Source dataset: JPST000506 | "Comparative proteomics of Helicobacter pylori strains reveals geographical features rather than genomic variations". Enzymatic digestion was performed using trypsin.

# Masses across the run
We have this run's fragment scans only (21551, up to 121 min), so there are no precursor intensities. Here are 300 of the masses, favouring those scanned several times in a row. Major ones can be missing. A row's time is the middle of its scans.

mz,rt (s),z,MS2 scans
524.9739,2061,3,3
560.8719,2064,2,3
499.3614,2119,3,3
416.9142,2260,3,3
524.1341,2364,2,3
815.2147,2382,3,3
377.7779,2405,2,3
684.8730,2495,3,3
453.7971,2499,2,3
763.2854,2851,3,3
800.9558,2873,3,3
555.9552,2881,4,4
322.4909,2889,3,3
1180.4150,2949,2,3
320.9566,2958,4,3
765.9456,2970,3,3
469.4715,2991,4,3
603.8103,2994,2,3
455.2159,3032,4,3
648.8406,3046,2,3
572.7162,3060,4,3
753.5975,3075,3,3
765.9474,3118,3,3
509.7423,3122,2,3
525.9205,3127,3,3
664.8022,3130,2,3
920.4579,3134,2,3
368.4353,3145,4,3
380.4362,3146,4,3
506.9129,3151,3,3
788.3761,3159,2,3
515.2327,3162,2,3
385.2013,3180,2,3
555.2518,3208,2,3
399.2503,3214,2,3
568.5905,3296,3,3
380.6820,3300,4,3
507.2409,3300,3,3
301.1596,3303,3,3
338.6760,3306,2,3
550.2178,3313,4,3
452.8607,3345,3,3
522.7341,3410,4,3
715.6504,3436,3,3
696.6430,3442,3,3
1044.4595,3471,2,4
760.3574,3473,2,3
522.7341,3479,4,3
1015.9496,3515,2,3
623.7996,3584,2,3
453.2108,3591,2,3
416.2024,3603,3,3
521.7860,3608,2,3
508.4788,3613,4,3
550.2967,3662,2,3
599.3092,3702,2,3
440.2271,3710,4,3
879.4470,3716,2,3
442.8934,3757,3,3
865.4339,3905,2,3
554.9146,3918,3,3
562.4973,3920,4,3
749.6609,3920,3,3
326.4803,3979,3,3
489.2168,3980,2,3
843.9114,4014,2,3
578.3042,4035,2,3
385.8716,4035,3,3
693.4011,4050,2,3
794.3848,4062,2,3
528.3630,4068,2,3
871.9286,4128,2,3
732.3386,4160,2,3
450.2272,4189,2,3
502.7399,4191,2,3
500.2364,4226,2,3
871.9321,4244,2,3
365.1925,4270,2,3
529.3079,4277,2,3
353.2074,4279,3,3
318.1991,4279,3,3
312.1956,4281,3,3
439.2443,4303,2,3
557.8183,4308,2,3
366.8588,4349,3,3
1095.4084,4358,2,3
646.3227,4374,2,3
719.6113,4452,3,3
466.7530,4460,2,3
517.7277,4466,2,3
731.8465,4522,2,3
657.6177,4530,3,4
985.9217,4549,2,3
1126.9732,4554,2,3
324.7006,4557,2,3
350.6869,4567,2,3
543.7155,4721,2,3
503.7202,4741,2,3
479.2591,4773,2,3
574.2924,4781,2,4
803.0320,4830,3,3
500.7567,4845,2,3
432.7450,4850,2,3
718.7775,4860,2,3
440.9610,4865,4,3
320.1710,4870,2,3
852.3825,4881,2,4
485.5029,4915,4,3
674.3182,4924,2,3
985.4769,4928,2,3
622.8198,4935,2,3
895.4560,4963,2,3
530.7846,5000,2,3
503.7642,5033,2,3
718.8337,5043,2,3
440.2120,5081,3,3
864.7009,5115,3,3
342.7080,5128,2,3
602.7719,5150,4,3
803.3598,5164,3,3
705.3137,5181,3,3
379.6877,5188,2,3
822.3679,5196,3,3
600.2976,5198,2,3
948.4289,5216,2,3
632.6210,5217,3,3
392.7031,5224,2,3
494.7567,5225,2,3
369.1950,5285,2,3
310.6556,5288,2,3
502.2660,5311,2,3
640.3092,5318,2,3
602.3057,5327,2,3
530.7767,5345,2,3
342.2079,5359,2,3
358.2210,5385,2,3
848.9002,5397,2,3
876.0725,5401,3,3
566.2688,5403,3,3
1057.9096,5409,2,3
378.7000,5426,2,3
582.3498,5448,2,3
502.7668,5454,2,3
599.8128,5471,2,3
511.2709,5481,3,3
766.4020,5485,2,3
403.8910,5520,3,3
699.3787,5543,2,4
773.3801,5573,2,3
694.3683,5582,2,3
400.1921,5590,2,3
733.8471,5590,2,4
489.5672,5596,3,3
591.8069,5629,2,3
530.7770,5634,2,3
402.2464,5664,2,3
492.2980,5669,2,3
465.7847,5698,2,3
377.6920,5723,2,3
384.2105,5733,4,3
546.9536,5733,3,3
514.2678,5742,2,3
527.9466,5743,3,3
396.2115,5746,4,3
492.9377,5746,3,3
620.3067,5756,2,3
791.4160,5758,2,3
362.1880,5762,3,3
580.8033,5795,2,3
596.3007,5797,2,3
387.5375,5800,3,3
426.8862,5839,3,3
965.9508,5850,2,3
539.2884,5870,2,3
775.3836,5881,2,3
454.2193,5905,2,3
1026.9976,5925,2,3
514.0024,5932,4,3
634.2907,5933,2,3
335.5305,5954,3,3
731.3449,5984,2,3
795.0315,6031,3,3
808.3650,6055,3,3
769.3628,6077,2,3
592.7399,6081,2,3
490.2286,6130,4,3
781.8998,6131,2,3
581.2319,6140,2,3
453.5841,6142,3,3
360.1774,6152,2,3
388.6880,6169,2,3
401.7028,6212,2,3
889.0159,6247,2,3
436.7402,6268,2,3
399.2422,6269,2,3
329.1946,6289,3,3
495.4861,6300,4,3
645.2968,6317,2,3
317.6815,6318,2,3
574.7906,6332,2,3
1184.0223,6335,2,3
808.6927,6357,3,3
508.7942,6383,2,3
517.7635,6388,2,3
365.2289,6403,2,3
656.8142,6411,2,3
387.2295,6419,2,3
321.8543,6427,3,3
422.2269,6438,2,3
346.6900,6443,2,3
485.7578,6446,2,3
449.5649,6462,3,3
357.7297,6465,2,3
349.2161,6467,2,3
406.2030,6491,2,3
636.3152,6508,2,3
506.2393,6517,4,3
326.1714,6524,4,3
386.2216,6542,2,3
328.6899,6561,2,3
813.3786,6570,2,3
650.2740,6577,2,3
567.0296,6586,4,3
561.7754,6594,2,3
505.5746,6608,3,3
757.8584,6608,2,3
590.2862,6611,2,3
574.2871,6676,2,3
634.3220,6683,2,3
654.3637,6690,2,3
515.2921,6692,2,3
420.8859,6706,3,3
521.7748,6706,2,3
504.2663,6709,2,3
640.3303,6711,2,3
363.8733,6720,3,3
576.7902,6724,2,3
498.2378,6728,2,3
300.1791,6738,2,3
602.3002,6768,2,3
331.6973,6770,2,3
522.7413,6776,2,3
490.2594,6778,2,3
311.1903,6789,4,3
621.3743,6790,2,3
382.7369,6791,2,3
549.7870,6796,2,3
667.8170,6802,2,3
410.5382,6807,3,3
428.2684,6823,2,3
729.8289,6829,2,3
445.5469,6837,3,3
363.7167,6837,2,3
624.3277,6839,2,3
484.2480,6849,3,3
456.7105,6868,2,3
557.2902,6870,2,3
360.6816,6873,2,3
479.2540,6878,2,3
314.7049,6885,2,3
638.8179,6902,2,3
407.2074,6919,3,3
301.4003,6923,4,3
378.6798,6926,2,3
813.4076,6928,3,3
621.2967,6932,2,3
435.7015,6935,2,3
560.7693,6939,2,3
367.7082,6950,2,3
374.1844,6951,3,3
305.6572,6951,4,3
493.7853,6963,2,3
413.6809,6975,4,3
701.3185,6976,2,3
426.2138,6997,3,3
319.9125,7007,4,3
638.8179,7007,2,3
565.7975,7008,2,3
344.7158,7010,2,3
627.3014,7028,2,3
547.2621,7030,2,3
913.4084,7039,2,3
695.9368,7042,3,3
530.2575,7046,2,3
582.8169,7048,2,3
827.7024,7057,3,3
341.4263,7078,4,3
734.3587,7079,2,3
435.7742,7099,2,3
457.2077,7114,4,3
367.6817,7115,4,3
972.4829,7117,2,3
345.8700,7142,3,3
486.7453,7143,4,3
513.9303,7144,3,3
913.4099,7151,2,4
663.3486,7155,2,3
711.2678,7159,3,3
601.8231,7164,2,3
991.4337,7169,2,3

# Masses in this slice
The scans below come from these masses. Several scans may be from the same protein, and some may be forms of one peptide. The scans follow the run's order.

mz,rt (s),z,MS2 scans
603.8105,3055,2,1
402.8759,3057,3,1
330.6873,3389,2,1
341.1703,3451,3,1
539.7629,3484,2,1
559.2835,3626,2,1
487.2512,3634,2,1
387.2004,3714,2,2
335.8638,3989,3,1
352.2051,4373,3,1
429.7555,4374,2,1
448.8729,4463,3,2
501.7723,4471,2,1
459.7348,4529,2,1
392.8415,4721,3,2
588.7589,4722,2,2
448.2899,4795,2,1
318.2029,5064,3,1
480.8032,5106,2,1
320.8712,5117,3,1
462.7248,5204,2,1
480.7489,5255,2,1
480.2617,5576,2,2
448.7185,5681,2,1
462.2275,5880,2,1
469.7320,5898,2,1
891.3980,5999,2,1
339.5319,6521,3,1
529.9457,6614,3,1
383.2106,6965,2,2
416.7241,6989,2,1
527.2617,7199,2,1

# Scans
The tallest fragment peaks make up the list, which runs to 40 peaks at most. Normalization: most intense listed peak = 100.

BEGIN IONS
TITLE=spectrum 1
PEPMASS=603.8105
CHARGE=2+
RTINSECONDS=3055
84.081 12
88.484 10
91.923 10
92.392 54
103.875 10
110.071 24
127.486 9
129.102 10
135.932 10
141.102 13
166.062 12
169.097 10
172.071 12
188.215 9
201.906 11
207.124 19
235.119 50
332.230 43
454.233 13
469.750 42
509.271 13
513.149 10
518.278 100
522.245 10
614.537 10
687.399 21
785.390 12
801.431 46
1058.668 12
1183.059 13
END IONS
Match: GNPHNFAHK(+57.02)K
Probability correct: 0.55
Other contenders: GNPHNFAH(+57.02)KK 0.20; other 0.25
Peak annotations (best match): 518.278 y8++; 235.119 internal PH; 801.431 y6; 332.230 y2; 469.750 y7++; 110.071 imm. H; 687.399 y5; 207.124 internal PH-CO; 172.071 b2; 84.081 imm. K-NH3; 522.245 b9-NH3++; 129.102 y1-H2O

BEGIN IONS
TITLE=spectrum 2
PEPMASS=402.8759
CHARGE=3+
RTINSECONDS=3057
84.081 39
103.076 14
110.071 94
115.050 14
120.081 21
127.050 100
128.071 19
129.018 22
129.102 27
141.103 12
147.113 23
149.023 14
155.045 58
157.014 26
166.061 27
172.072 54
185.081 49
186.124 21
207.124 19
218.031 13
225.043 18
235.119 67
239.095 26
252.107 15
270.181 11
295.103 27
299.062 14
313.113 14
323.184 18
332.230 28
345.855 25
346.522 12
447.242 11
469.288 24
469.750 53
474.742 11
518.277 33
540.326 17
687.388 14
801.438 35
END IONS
Match: GNPHNFAHK(+57.02)K
Probability correct: 0.80
Other contenders: GNPHNFAH(+57.02)KK 0.10
Peak annotations (best match): 110.071 imm. H; 235.119 internal PH; 155.045 b2-NH3; 172.072 b2; 469.750 y7++; 84.081 imm. K-NH3; 801.438 y6; 518.277 y8++; 332.230 y2; 129.102 y1-H2O; 345.855 y8+++; 469.288 y3; 147.113 y1; 120.081 imm. F; 207.124 internal PH-CO; 323.184 internal HK(+57.02); 540.326 y4; 252.107 b5-NH3++; 687.388 y5

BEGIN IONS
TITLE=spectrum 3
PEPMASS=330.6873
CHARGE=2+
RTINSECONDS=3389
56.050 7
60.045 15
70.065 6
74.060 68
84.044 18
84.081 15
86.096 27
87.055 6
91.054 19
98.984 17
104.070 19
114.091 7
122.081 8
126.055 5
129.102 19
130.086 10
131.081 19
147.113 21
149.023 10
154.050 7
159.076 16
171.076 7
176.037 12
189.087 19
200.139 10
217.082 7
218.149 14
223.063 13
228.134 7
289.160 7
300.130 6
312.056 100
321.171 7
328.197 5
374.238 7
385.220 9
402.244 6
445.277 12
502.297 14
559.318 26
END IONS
Match: TGGAGGIK
Probability correct: 0.99
Peak annotations: 74.060 a1; 86.096 imm. L/I; 559.318 y7; 147.113 y1; 129.102 y1-H2O; 131.081 a2; 159.076 b2; 84.081 imm. K-NH3; 502.297 y6; 445.277 y5; 130.086 y1-NH3; 228.134 internal GGI; 374.238 y4

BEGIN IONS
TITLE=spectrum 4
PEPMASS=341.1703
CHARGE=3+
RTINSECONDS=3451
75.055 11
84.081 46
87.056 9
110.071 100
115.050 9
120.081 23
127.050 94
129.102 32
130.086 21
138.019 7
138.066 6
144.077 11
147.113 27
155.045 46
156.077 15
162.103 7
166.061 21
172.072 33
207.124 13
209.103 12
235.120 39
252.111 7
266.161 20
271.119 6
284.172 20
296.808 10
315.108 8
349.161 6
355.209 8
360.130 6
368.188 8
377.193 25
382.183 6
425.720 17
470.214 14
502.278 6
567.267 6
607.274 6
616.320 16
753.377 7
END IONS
Match: GNPHNFAHK
Probability correct: 0.99
Peak annotations: 110.071 imm. H; 155.045 b2-NH3; 84.081 imm. K-NH3; 235.120 internal PH; 172.072 b2; 129.102 y1-H2O; 147.113 y1; 377.193 y6++; 120.081 imm. F; 130.086 y1-NH3; 266.161 y2-H2O; 284.172 y2; 425.720 y7++; 616.320 y5; 470.214 internal HNFA; 207.124 internal PH-CO; 209.103 internal AH; 144.077 a2; 87.056 imm. N; 355.209 y3; 753.377 y6; 252.111 internal HN; 567.267 internal PHNFA; 502.278 y4; 349.161 internal NPH

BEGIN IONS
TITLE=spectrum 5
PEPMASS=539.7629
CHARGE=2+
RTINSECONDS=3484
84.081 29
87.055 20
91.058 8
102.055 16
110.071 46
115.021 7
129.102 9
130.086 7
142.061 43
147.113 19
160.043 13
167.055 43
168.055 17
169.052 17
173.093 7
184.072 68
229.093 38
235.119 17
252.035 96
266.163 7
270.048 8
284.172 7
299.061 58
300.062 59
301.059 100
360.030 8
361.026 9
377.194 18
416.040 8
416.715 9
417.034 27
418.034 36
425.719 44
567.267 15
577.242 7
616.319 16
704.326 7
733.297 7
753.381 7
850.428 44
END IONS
Against scan 4, the neutral mass is about 57.02 Da heavier. Recurring here: that scan's y1, y2, y5, y6, y6++ and y7++. Shifted by that mass: that scan's b2 to 229.093.
Match: (+57.02)-GNPHNFAHK
Probability correct: 0.65
Other contenders: other 0.35
Peak annotations: 110.071 imm. H; 425.719 y7++; 850.428 y7; 229.093 b2; 84.081 imm. K-NH3; 87.055 a1; 147.113 y1; 377.194 y6++; 616.319 y5; 567.267 internal PHNFA; 129.102 y1-H2O; 266.163 y2-H2O; 284.172 y2; 577.242 b5; 704.326 internal PHNFAH; 753.381 y6; 130.086 y1-NH3

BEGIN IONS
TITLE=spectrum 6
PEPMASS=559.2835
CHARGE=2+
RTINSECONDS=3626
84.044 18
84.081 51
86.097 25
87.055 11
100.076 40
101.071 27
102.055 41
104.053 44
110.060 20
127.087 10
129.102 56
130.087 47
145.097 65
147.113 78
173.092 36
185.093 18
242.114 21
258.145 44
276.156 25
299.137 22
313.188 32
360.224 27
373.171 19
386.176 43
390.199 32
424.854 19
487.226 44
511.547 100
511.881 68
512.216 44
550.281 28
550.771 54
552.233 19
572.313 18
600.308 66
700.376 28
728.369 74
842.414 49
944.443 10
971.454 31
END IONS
Match: RNDTLQNEK
Probability correct: 0.50
Other contenders: RNDTIQNEK 0.50
Peak annotations (best match): 147.113 y1; 728.369 b6; 600.308 b5; 129.102 y1-H2O; 550.771 precursor-NH3++; 84.081 imm. K-NH3; 842.414 b7; 130.087 y1-NH3; 487.226 b4; 258.145 y2-H2O; 386.176 b3; 102.055 imm. E; 390.199 y3; 971.454 b8; 550.281 precursor-H2O++; 700.376 a6; 101.071 imm. Q; 86.097 imm. L/I; 276.156 y2; 373.171 y3-NH3; 572.313 a5; 84.044 imm. E-H2O; 87.055 imm. N

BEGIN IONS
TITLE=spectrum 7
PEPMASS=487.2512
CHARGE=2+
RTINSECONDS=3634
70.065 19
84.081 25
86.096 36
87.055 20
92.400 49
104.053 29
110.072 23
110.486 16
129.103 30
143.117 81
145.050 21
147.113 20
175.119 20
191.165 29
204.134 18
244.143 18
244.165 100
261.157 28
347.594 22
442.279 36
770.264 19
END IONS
Match: none found

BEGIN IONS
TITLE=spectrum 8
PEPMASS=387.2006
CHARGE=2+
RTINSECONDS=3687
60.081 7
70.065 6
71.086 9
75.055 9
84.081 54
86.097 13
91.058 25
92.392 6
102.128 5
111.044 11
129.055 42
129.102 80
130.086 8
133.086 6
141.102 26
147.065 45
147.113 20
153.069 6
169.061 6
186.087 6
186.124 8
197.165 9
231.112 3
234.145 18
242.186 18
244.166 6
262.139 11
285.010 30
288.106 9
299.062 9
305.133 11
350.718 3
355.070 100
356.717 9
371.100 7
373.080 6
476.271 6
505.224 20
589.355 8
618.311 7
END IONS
Match: not identified

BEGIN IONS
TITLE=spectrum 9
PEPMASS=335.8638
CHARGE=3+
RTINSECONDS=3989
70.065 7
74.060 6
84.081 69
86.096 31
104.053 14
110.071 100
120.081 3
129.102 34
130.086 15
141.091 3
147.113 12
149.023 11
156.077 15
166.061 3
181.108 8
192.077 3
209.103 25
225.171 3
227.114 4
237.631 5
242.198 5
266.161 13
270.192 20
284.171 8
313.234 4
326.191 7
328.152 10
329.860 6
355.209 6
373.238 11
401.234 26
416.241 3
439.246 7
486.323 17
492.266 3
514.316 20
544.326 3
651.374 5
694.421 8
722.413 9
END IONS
Match: RLMLHAHK
Probability correct: 0.99
Peak annotations: 110.071 imm. H; 84.081 imm. K-NH3; 129.102 y1-H2O; 86.096 imm. L/I; 401.234 b3; 209.103 internal HA; 514.316 b4; 270.192 b2; 486.323 a4; 130.086 y1-NH3; 104.053 imm. M; 266.161 y2-H2O; 147.113 y1; 373.238 a3; 722.413 b6; 284.171 y2; 181.108 internal HA-CO; 694.421 a6; 326.191 b5++; 355.209 y3; 74.060 y1++; 329.860 precursor-H2O+++; 651.374 b5; 242.198 a2; 492.266 y4

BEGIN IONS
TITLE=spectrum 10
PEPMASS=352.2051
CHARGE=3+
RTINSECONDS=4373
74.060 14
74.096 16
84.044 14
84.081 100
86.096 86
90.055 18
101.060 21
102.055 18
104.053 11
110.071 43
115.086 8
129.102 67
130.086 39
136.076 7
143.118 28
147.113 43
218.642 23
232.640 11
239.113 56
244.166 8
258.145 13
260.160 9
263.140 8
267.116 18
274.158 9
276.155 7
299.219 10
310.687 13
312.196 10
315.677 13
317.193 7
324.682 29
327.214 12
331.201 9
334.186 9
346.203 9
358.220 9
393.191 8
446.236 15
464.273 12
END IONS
Match: no peptide assigned

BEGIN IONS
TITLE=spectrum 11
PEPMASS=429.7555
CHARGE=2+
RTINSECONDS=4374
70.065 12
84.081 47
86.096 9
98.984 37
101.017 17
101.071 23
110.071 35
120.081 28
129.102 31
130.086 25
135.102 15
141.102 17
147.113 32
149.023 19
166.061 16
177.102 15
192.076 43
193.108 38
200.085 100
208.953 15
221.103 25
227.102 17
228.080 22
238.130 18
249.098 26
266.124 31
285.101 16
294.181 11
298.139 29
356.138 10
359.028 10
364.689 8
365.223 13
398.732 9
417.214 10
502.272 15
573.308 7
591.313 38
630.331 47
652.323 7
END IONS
Match: KGLNTTPK
Probability correct: 0.25
Other contenders: KGPASLSAK 0.05; other 0.70
Peak annotations (best match): 84.081 imm. K-NH3; 147.113 y1; 129.102 y1-H2O; 130.086 y1-NH3; 70.065 imm. P; 86.096 imm. L/I

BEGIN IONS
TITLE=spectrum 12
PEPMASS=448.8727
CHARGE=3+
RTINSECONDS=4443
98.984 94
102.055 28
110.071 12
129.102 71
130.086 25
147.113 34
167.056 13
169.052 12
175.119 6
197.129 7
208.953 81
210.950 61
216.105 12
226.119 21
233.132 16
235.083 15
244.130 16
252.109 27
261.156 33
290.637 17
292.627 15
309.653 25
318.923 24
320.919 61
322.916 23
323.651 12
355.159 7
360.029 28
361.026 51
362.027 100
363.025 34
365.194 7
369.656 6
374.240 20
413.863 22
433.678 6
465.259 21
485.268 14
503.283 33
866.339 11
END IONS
Match: no peptide assigned

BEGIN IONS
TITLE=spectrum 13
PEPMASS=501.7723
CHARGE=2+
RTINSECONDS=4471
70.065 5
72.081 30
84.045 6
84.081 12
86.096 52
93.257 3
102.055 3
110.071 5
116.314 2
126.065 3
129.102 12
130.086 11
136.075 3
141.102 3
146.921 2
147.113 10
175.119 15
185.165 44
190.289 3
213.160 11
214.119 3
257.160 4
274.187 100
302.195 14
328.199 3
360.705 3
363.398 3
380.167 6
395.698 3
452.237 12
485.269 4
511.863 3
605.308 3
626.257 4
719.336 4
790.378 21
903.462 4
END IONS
Match: VIANH(+57.02)YTK
Probability correct: 0.70
Other contenders: other 0.30
Peak annotations: 86.096 imm. L/I; 185.165 a2; 72.081 imm. V; 790.378 y6; 129.102 y1-H2O; 84.081 imm. K-NH3; 452.237 y7++; 130.086 y1-NH3; 213.160 b2; 147.113 y1; 380.167 internal ANH(+57.02); 110.071 imm. H; 719.336 y5; 903.462 y7; 136.075 imm. Y; 605.308 y4; 395.698 y6++

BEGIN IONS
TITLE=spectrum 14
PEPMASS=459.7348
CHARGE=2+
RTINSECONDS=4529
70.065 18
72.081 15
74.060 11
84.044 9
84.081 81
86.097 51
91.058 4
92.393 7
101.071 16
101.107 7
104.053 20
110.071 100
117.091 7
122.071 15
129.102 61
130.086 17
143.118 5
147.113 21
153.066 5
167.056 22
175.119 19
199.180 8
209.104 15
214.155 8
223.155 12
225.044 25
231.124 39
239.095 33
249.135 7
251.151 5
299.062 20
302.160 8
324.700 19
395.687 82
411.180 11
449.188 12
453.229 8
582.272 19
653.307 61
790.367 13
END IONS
Match: KHAEFMR
Probability correct: 0.99
Peak annotations: 110.071 imm. H; 395.687 y6++; 84.081 imm. K-NH3; 653.307 y5; 104.053 imm. M; 175.119 y1; 582.272 y4; 790.367 y6; 84.044 imm. E-H2O; 453.229 y3; 249.135 b2-NH3; 101.107 a1

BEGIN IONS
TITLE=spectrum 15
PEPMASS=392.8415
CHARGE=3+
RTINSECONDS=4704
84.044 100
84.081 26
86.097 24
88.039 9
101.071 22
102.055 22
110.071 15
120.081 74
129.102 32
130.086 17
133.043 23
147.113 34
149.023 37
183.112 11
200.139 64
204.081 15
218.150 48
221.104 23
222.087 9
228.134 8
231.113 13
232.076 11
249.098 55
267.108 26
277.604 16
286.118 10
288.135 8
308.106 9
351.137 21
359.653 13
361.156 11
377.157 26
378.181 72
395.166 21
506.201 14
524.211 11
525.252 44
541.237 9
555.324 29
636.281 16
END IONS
Match: EHQEQFC(+57.02)AK
Probability correct: 0.99
Peak annotations: 84.044 imm. E-H2O; 120.081 imm. F; 378.181 y3; 200.139 y2-H2O; 249.098 b2-H2O; 218.150 y2; 525.252 y4; 147.113 y1; 129.102 y1-H2O; 267.108 b2; 377.157 b3-H2O; 84.081 imm. K-NH3; 133.043 imm. C(cam); 101.071 imm. Q; 102.055 a1; 395.166 b3; 130.086 y1-NH3; 636.281 y5-NH3; 204.081 internal C(+57.02)A-CO; 110.071 imm. H; 506.201 b4-H2O; 361.156 y3-NH3; 232.076 internal C(+57.02)A; 524.211 b4; 308.106 internal FC(+57.02)

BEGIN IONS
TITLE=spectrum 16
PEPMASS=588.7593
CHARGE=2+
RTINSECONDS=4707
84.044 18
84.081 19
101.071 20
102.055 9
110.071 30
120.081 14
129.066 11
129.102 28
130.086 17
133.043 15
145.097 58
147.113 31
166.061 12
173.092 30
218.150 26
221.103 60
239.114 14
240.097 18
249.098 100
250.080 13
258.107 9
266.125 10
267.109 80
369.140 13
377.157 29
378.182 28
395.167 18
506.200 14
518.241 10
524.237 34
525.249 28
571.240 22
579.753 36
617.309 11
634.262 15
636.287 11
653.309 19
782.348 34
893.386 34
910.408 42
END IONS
The same neutral mass as scan 15, in a different charge state and at about the same time. Recurring here: scan 15's b2, b3, y1, y2, y3 and y4.
Match: EHQEQFC(+57.02)AK
Probability correct: 0.99
Peak annotations: 249.098 b2-H2O; 267.109 b2; 910.408 y7; 579.753 precursor-H2O++; 524.237 y8++; 893.386 y7-NH3; 782.348 y6; 147.113 y1; 110.071 imm. H; 377.157 b3-H2O; 378.182 y3; 129.102 y1-H2O; 525.249 y4; 218.150 y2; 101.071 imm. Q; 653.309 y5; 84.081 imm. K-NH3; 240.097 internal QE-H2O; 84.044 imm. E-H2O; 395.167 b3; 130.086 y1-NH3; 634.262 b5-H2O; 133.043 imm. C(cam); 506.200 b4-H2O; 120.081 imm. F; 239.114 a2; 636.287 y5-NH3; 266.125 internal HQ; 258.107 internal QE; 102.055 a1

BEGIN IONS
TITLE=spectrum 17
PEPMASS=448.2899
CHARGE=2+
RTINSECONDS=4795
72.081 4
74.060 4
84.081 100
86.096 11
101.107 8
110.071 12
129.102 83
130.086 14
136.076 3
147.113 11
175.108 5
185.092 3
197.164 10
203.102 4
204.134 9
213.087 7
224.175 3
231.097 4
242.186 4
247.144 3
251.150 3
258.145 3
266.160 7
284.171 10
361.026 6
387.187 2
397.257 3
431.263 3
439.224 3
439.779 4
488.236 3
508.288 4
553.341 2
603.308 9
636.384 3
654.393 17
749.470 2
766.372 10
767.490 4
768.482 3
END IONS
Match: KITGVLHK
Probability correct: 0.99
Peak annotations: 84.081 imm. K-NH3; 129.102 y1-H2O; 654.393 y6; 130.086 y1-NH3; 110.071 imm. H; 147.113 y1; 86.096 imm. L/I; 284.171 y2; 101.107 a1; 266.160 y2-H2O; 439.779 precursor-NH3++; 72.081 imm. V; 242.186 b2; 74.060 imm. T; 397.257 y3; 258.145 internal TGV; 636.384 y6-H2O; 224.175 b2-H2O; 749.470 b7; 553.341 y5

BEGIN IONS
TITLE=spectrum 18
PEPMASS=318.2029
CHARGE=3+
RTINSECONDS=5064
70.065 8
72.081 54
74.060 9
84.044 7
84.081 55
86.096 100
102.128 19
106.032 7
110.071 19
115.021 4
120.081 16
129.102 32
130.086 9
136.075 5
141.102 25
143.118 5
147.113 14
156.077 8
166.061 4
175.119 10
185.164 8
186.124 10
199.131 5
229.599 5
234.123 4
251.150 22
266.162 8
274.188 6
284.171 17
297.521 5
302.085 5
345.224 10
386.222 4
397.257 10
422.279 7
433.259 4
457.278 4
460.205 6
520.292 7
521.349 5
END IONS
Relative to scan 17, this peptide measures about 57.02 Da heavier. Recurring here: scan 17's y1, y2 and y3.
Match: (+57.02)-KITGVLHK
Probability correct: 0.60
Other contenders: K(+57.02)ITGVLHK 0.25; other 0.15
Peak annotations (best match): 86.096 imm. L/I; 84.081 imm. K-NH3; 72.081 imm. V; 129.102 y1-H2O; 141.102 b2-H2O++; 251.150 internal LH; 110.071 imm. H; 284.171 y2; 147.113 y1; 397.257 y3; 186.124 b1; 74.060 y1++; 130.086 y1-NH3; 266.162 y2-H2O; 199.131 y3++; 457.278 b4

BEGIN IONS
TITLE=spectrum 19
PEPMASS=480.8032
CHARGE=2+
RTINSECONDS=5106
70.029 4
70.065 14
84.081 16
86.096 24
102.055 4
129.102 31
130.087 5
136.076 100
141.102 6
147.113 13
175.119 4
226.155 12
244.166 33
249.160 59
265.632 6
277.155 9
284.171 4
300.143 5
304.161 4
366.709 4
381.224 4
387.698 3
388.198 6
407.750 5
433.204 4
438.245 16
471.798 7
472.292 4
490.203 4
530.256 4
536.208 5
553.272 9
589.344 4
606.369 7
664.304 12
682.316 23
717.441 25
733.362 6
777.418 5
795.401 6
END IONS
Match: RFATLKPK
Probability correct: 0.90
Peak annotations: 244.166 y2; 129.102 y1-H2O; 717.441 b6; 86.096 imm. L/I; 84.081 imm. K-NH3; 70.065 imm. P; 147.113 y1; 226.155 y2-H2O; 471.798 precursor-H2O++; 407.750 b7++; 130.087 y1-NH3; 472.292 precursor-NH3++; 589.344 b5

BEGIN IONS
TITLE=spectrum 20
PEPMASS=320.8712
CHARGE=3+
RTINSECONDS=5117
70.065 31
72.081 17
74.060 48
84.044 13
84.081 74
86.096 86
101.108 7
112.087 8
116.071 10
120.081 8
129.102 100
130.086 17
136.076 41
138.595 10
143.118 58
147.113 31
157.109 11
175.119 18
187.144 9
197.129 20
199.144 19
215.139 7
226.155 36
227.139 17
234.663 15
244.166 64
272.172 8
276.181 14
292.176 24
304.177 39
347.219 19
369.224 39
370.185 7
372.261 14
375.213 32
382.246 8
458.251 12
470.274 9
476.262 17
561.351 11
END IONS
Match: RFATLKPK
Probability correct: 0.99
Peak annotations: 129.102 y1-H2O; 86.096 imm. L/I; 84.081 imm. K-NH3; 244.166 y2; 74.060 y1++; 304.177 b2; 226.155 y2-H2O; 375.213 b3; 70.065 imm. P; 147.113 y1; 197.129 internal TL-H2O; 347.219 a3; 130.086 y1-NH3; 476.262 b4; 227.139 y2-NH3; 234.663 y4-NH3++; 276.181 a2; 372.261 y3; 458.251 b4-H2O; 187.144 internal TL-CO; 112.087 imm. R-NH3; 120.081 imm. F; 215.139 internal TL; 101.108 imm. K

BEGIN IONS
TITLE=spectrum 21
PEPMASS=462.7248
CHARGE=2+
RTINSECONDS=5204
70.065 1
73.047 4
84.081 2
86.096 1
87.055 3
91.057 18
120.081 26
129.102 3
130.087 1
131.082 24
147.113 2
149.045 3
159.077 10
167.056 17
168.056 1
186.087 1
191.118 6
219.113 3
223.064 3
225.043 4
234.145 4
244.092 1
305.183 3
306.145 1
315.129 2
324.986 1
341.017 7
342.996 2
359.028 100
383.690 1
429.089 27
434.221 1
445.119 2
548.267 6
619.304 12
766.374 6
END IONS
Match: SAFANEASK
Probability correct: 0.99
Peak annotations: 120.081 imm. F; 131.082 a2; 619.304 y6; 159.077 b2; 548.267 y5; 766.374 y7; 234.145 y2; 129.102 y1-H2O; 305.183 y3; 87.055 imm. N; 84.081 imm. K-NH3; 147.113 y1; 315.129 internal ANE; 383.690 y7++; 306.145 b3; 130.087 y1-NH3; 434.221 y4

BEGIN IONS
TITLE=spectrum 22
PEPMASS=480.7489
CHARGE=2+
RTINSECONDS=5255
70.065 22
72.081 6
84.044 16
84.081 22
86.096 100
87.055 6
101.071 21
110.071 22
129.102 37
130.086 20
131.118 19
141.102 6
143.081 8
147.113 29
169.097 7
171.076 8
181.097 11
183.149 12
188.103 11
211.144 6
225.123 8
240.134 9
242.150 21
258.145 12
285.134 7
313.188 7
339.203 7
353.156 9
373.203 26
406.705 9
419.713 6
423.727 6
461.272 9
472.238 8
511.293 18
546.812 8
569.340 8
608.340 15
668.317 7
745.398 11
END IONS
Match: NTHFSVQK
Probability correct: 0.99
Peak annotations: 129.102 y1-H2O; 147.113 y1; 373.203 y6++; 110.071 imm. H; 84.081 imm. K-NH3; 101.071 imm. Q; 130.086 y1-NH3; 84.044 imm. Q-NH3; 608.340 y5; 258.145 y2-NH3; 188.103 a2; 745.398 y6; 353.156 b3; 461.272 y4; 472.238 precursor-NH3++; 668.317 b6-H2O; 72.081 imm. V; 423.727 y7++; 87.055 a1

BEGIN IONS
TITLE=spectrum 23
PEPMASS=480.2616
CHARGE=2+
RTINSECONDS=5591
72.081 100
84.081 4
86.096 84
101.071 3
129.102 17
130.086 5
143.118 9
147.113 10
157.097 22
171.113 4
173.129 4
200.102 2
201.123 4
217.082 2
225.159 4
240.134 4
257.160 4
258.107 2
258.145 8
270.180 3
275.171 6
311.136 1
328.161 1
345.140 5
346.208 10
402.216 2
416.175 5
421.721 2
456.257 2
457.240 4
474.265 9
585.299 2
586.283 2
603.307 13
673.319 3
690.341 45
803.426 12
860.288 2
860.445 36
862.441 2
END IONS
Match: VGLSEQAQK
Probability correct: 0.99
Peak annotations: 72.081 imm. V; 86.096 imm. L/I; 690.341 y6; 860.445 y8; 157.097 b2; 129.102 a2; 603.307 y5; 803.426 y7; 346.208 y3; 147.113 y1; 474.265 y4; 143.118 internal GL-CO; 258.145 y2-NH3; 275.171 y2; 345.140 internal SEQ; 130.086 y1-NH3; 416.175 internal SEQA; 84.081 imm. K-NH3; 257.160 y2-H2O; 457.240 y4-NH3; 173.129 internal LS-CO; 201.123 internal LS; 171.113 internal GL; 101.071 imm. Q; 673.319 y6-NH3; 270.180 b3; 200.102 internal QA; 217.082 internal SE; 402.216 y7++; 421.721 y8-H2O++; 586.283 y5-NH3; 585.299 y5-H2O; 258.107 internal EQ; 456.257 y4-H2O; 328.161 internal QAQ

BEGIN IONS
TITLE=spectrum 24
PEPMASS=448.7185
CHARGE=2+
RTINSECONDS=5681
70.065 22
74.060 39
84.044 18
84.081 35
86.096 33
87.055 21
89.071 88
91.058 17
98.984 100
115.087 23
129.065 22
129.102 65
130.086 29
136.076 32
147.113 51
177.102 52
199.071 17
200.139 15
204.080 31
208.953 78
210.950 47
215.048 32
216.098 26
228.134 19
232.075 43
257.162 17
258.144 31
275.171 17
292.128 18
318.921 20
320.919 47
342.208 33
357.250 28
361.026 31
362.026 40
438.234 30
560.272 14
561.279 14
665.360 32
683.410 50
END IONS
Match: AC(+57.02)NLYQK
Probability correct: 0.98
Peak annotations: 129.102 y1-H2O; 147.113 y1; 232.075 b2; 84.081 imm. K-NH3; 86.096 imm. L/I; 665.360 y5; 136.076 imm. Y; 258.144 y2-NH3; 204.080 a2; 438.234 y3; 130.086 y1-NH3; 87.055 imm. N; 84.044 imm. Q-NH3; 257.162 y2-H2O; 275.171 y2

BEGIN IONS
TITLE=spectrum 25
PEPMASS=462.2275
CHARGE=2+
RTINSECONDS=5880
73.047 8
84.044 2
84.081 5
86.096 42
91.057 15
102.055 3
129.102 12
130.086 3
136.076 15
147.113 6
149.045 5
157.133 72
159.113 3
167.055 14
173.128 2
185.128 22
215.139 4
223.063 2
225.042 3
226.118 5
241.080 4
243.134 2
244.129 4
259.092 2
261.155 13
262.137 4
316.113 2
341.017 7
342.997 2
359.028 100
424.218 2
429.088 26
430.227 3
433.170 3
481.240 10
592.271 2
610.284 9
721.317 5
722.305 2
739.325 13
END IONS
Match: ALEEGYNK
Probability correct: 0.99
Peak annotations: 157.133 a2; 86.096 imm. L/I; 185.128 b2; 136.076 imm. Y; 739.325 y6; 261.155 y2; 129.102 y1-H2O; 481.240 y4; 610.284 y5; 147.113 y1; 84.081 imm. K-NH3; 721.317 y6-H2O; 244.129 y2-NH3; 215.139 internal LE-CO; 241.080 internal EE-H2O; 102.055 imm. E; 130.086 y1-NH3; 243.134 internal LE; 592.271 y5-H2O; 259.092 internal EE; 424.218 y3; 316.113 internal EEG; 722.305 y6-NH3; 84.044 imm. E-H2O

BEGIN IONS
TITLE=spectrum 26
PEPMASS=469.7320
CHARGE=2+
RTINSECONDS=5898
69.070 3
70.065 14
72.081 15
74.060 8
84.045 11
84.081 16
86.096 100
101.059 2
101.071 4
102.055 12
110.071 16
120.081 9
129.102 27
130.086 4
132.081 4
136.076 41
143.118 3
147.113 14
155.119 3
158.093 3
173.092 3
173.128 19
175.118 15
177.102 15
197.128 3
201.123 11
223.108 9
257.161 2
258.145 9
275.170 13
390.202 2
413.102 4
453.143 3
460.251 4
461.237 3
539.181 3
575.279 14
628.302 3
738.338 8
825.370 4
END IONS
Match: LSYNAN(+0.98)QK
Probability correct: 0.95
Peak annotations: 86.096 imm. L/I; 136.076 imm. Y; 129.102 y1-H2O; 173.128 a2; 84.081 imm. K-NH3; 575.279 y5; 147.113 y1; 275.170 y2; 201.123 b2; 84.045 imm. Q-NH3; 258.145 y2-NH3; 738.338 y6; 825.370 y7; 101.071 imm. Q; 130.086 y1-NH3; 461.237 y4; 390.202 y3; 257.161 y2-H2O

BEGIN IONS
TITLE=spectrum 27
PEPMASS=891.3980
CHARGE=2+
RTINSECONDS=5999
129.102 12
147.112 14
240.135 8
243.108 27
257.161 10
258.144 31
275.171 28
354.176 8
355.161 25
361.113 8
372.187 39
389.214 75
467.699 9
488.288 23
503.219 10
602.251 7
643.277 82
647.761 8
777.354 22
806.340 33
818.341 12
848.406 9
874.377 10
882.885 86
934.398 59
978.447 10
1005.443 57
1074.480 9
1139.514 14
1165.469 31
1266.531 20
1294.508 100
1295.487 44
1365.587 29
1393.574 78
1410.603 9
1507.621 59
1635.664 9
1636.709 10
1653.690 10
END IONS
Match: RENQDYQAC(+57.02)EVNQK
Probability correct: 0.99
Peak annotations: 1294.508 b10; 882.885 precursor-NH3++; 643.277 b5; 1393.574 b11; 389.214 y3; 934.398 b7; 1507.621 b12; 1005.443 b8; 372.187 y3-NH3; 806.340 b6; 1165.469 b9; 258.144 y2-NH3; 1365.587 a11; 275.171 y2; 243.108 internal NQ; 488.288 y4; 777.354 y6; 147.112 y1; 1139.514 y9; 818.341 b13++; 129.102 y1-H2O; 257.161 y2-H2O; 503.219 b8++; 1635.664 b13; 467.699 b7++; 647.761 b10++

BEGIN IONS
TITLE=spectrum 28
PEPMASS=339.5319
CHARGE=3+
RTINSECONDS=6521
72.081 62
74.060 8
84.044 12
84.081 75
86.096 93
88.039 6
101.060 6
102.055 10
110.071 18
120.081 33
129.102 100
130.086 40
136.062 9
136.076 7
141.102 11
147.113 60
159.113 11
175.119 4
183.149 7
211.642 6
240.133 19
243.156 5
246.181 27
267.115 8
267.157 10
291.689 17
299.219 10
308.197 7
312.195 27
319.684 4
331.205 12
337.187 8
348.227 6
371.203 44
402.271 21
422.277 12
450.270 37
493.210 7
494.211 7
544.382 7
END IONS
Match: no peptide assigned

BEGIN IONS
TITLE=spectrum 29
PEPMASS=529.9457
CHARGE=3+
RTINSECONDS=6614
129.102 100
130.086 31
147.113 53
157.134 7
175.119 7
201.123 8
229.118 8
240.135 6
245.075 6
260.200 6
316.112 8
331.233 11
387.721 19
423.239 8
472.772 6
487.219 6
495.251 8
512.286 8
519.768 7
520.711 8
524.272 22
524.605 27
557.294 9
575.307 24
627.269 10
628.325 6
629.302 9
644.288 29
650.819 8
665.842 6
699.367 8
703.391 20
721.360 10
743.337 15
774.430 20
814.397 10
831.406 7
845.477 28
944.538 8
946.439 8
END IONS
Match: KEQEEVAAKEDALK
Probability correct: 0.99
Peak annotations: 129.102 y1-H2O; 147.113 y1; 130.086 y1-NH3; 644.288 b5; 845.477 y8; 524.605 precursor-NH3+++ isotope; 575.307 y5; 524.272 precursor-NH3+++; 774.430 y7; 703.391 y6; 387.721 y7++; 331.233 y3; 721.360 b13++; 627.269 b5-NH3; 814.397 b7; 629.302 b11++; 557.294 y5-H2O; 229.118 internal EV; 423.239 y8++; 201.123 internal EV-CO; 944.538 y9; 316.112 internal EDA; 240.135 b2-H2O; 665.842 y12++; 472.772 y9++; 245.075 internal ED; 260.200 y2

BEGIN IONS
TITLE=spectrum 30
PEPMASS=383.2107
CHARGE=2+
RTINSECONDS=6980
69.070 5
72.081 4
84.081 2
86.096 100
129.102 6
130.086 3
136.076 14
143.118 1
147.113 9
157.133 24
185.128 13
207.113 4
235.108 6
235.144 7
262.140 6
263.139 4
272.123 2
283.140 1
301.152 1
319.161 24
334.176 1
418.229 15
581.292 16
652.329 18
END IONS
Match: IAYVGDK
Probability correct: 0.99
Peak annotations: 86.096 imm. L/I; 319.161 y3; 157.133 a2; 652.329 y6; 581.292 y5; 418.229 y4; 136.076 imm. Y; 185.128 b2; 147.113 y1; 235.144 internal YV-CO; 235.108 internal AY; 262.140 y2; 129.102 y1-H2O; 263.139 internal YV; 207.113 internal AY-CO; 72.081 imm. V; 130.086 y1-NH3; 84.081 imm. K-NH3; 272.123 internal VGD; 334.176 internal AYV; 301.152 y3-H2O

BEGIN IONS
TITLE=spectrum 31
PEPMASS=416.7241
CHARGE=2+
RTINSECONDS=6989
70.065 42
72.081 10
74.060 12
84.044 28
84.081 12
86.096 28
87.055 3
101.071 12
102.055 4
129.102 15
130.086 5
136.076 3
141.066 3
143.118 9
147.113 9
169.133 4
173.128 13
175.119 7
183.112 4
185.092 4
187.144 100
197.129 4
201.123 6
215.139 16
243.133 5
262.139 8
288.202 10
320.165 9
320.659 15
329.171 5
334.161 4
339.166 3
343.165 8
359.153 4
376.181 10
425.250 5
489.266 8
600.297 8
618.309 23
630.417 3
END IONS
Match: TIELNDK
Probability correct: 0.90
Peak annotations: 187.144 a2; 84.044 imm. E-H2O; 86.096 imm. L/I; 618.309 y5; 215.139 b2; 129.102 y1-H2O; 74.060 a1; 84.081 imm. K-NH3; 376.181 y3; 147.113 y1; 600.297 y5-H2O; 489.266 y4; 262.139 y2; 130.086 y1-NH3; 243.133 internal IE; 197.129 b2-H2O; 359.153 y3-NH3; 102.055 imm. E; 87.055 imm. N

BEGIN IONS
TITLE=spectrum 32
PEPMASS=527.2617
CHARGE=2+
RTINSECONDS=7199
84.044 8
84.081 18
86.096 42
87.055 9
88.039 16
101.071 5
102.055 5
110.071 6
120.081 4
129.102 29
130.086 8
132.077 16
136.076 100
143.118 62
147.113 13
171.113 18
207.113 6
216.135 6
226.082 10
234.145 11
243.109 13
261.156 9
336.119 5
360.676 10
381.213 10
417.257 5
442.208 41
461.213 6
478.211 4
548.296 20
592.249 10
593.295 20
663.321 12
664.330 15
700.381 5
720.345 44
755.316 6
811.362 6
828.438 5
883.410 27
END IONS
Match: GLYGDMNRK
Probability correct: 0.99
Peak annotations: 136.076 imm. Y; 143.118 a2; 720.345 y6; 86.096 imm. L/I; 442.208 y7++; 129.102 y1-H2O; 883.410 y7; 548.296 y4; 171.113 b2; 84.081 imm. K-NH3; 88.039 imm. D; 147.113 y1; 663.321 y5; 360.676 y6++; 87.055 imm. N; 130.086 y1-NH3; 336.119 internal YGD; 417.257 y3
Likely also present: NQM(+15.99)APDFSK (2+, m/z 527.24): 234.145 y2; 243.109 b2; 381.213 y3; 593.295 y5; 664.330 y6; 811.362 y7

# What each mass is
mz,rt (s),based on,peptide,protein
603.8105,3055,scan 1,GNPHNFAHK(+57.02)K (uncertain),"hugZ, if the peptide is right"
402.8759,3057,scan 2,GNPHNFAHK(+57.02)K (site uncertain),hugZ
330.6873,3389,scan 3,TGGAGGIK,hugZ
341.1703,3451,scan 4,GNPHNFAHK,hugZ
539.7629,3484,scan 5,(+57.02)-GNPHNFAHK (uncertain),"hugZ, if the peptide is right"
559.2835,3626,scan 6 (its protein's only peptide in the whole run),RNDTLQNEK (I or L uncertain),Nuclease (A0A1A9HAB1) (rests on one peptide)
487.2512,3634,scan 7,unknown,-
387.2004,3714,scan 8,unknown,-
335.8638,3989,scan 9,RLMLHAHK,RNA pseudouridylate synthase (A0AAW9KMH2) (or a close relative)
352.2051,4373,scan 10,unknown,-
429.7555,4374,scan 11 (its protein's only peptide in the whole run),KGLNTTPK (only a guess),"Conjugal transfer protein (A0A4Y4XKQ2), if the peptide is right (rests on one peptide)"
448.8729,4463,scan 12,unknown,-
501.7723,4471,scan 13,VIANH(+57.02)YTK (uncertain),"ATP F0F1 synthase subunit delta (A0ABD6QZ29), if the peptide is right"
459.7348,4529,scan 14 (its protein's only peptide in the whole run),KHAEFMR,nuoB (rests on one peptide)
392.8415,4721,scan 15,EHQEQFC(+57.02)AK,NAD(P)-dependent alcohol dehydrogenase (A0AAE7DUW1)
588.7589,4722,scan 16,EHQEQFC(+57.02)AK,NAD(P)-dependent alcohol dehydrogenase (A0AAE7DUW1)
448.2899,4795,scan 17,KITGVLHK,recA
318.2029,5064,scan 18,(+57.02)-KITGVLHK (site uncertain),recA
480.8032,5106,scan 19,RFATLKPK,KpsF/GutQ family sugar-phosphate isomerase (A0A7K1P1P6)
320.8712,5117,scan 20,RFATLKPK,KpsF/GutQ family sugar-phosphate isomerase (A0A7K1P1P6)
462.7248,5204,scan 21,SAFANEASK,Purine-nucleoside phosphorylase (A0ABD7CBY2)
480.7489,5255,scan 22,NTHFSVQK,RNA pseudouridylate synthase (A0AAW9KMH2)
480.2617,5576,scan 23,VGLSEQAQK,a variant or close relative of petC
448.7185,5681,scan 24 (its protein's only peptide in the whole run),AC(+57.02)NLYQK,N-acetyltransferase 8-like protein (A0A7G1HP29) (rests on one peptide)
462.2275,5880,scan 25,ALEEGYNK,tRNA 2-thiocytidine(32) synthetase TtcA (A0A0B2EHT0)
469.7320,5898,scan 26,LSYNAN(+0.98)QK,hslU
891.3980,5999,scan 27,RENQDYQAC(+57.02)EVNQK,Uncharacterized protein (A0ABD7CAZ7)
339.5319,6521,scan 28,unknown,-
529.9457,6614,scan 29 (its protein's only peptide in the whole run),KEQEEVAAKEDALK,cagM (rests on one peptide)
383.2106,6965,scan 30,IAYVGDK,hugZ
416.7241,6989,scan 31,TIELNDK,YifB family Mg chelatase-like AAA ATPase (A0AAW8XEB4)
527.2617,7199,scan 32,GLYGDMNRK,Purine-nucleoside phosphorylase (A0ABD7CBY2)

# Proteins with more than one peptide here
- Scans 2, 3, 4 and 30: 4 peptides of Heme oxygenase HugZ (hugZ, O25087). These scans cover residues 193-200 and 235-251 of its 251 residues. Scans 1 and 5 may belong here too.
- Scans 9 and 22: 2 peptides of RNA pseudouridylate synthase (RGC63_01785, A0AAW9KMH2). These scans cover residues 45-52 and 217-224 of its 242 residues. 1 of the peptides could also come from a close relative.
- Scans 21 and 32: 2 peptides of Purine-nucleoside phosphorylase (HGK51_01895, A0ABD7CBY2). These scans cover residues 87-95 and 217-225 of its 438 residues.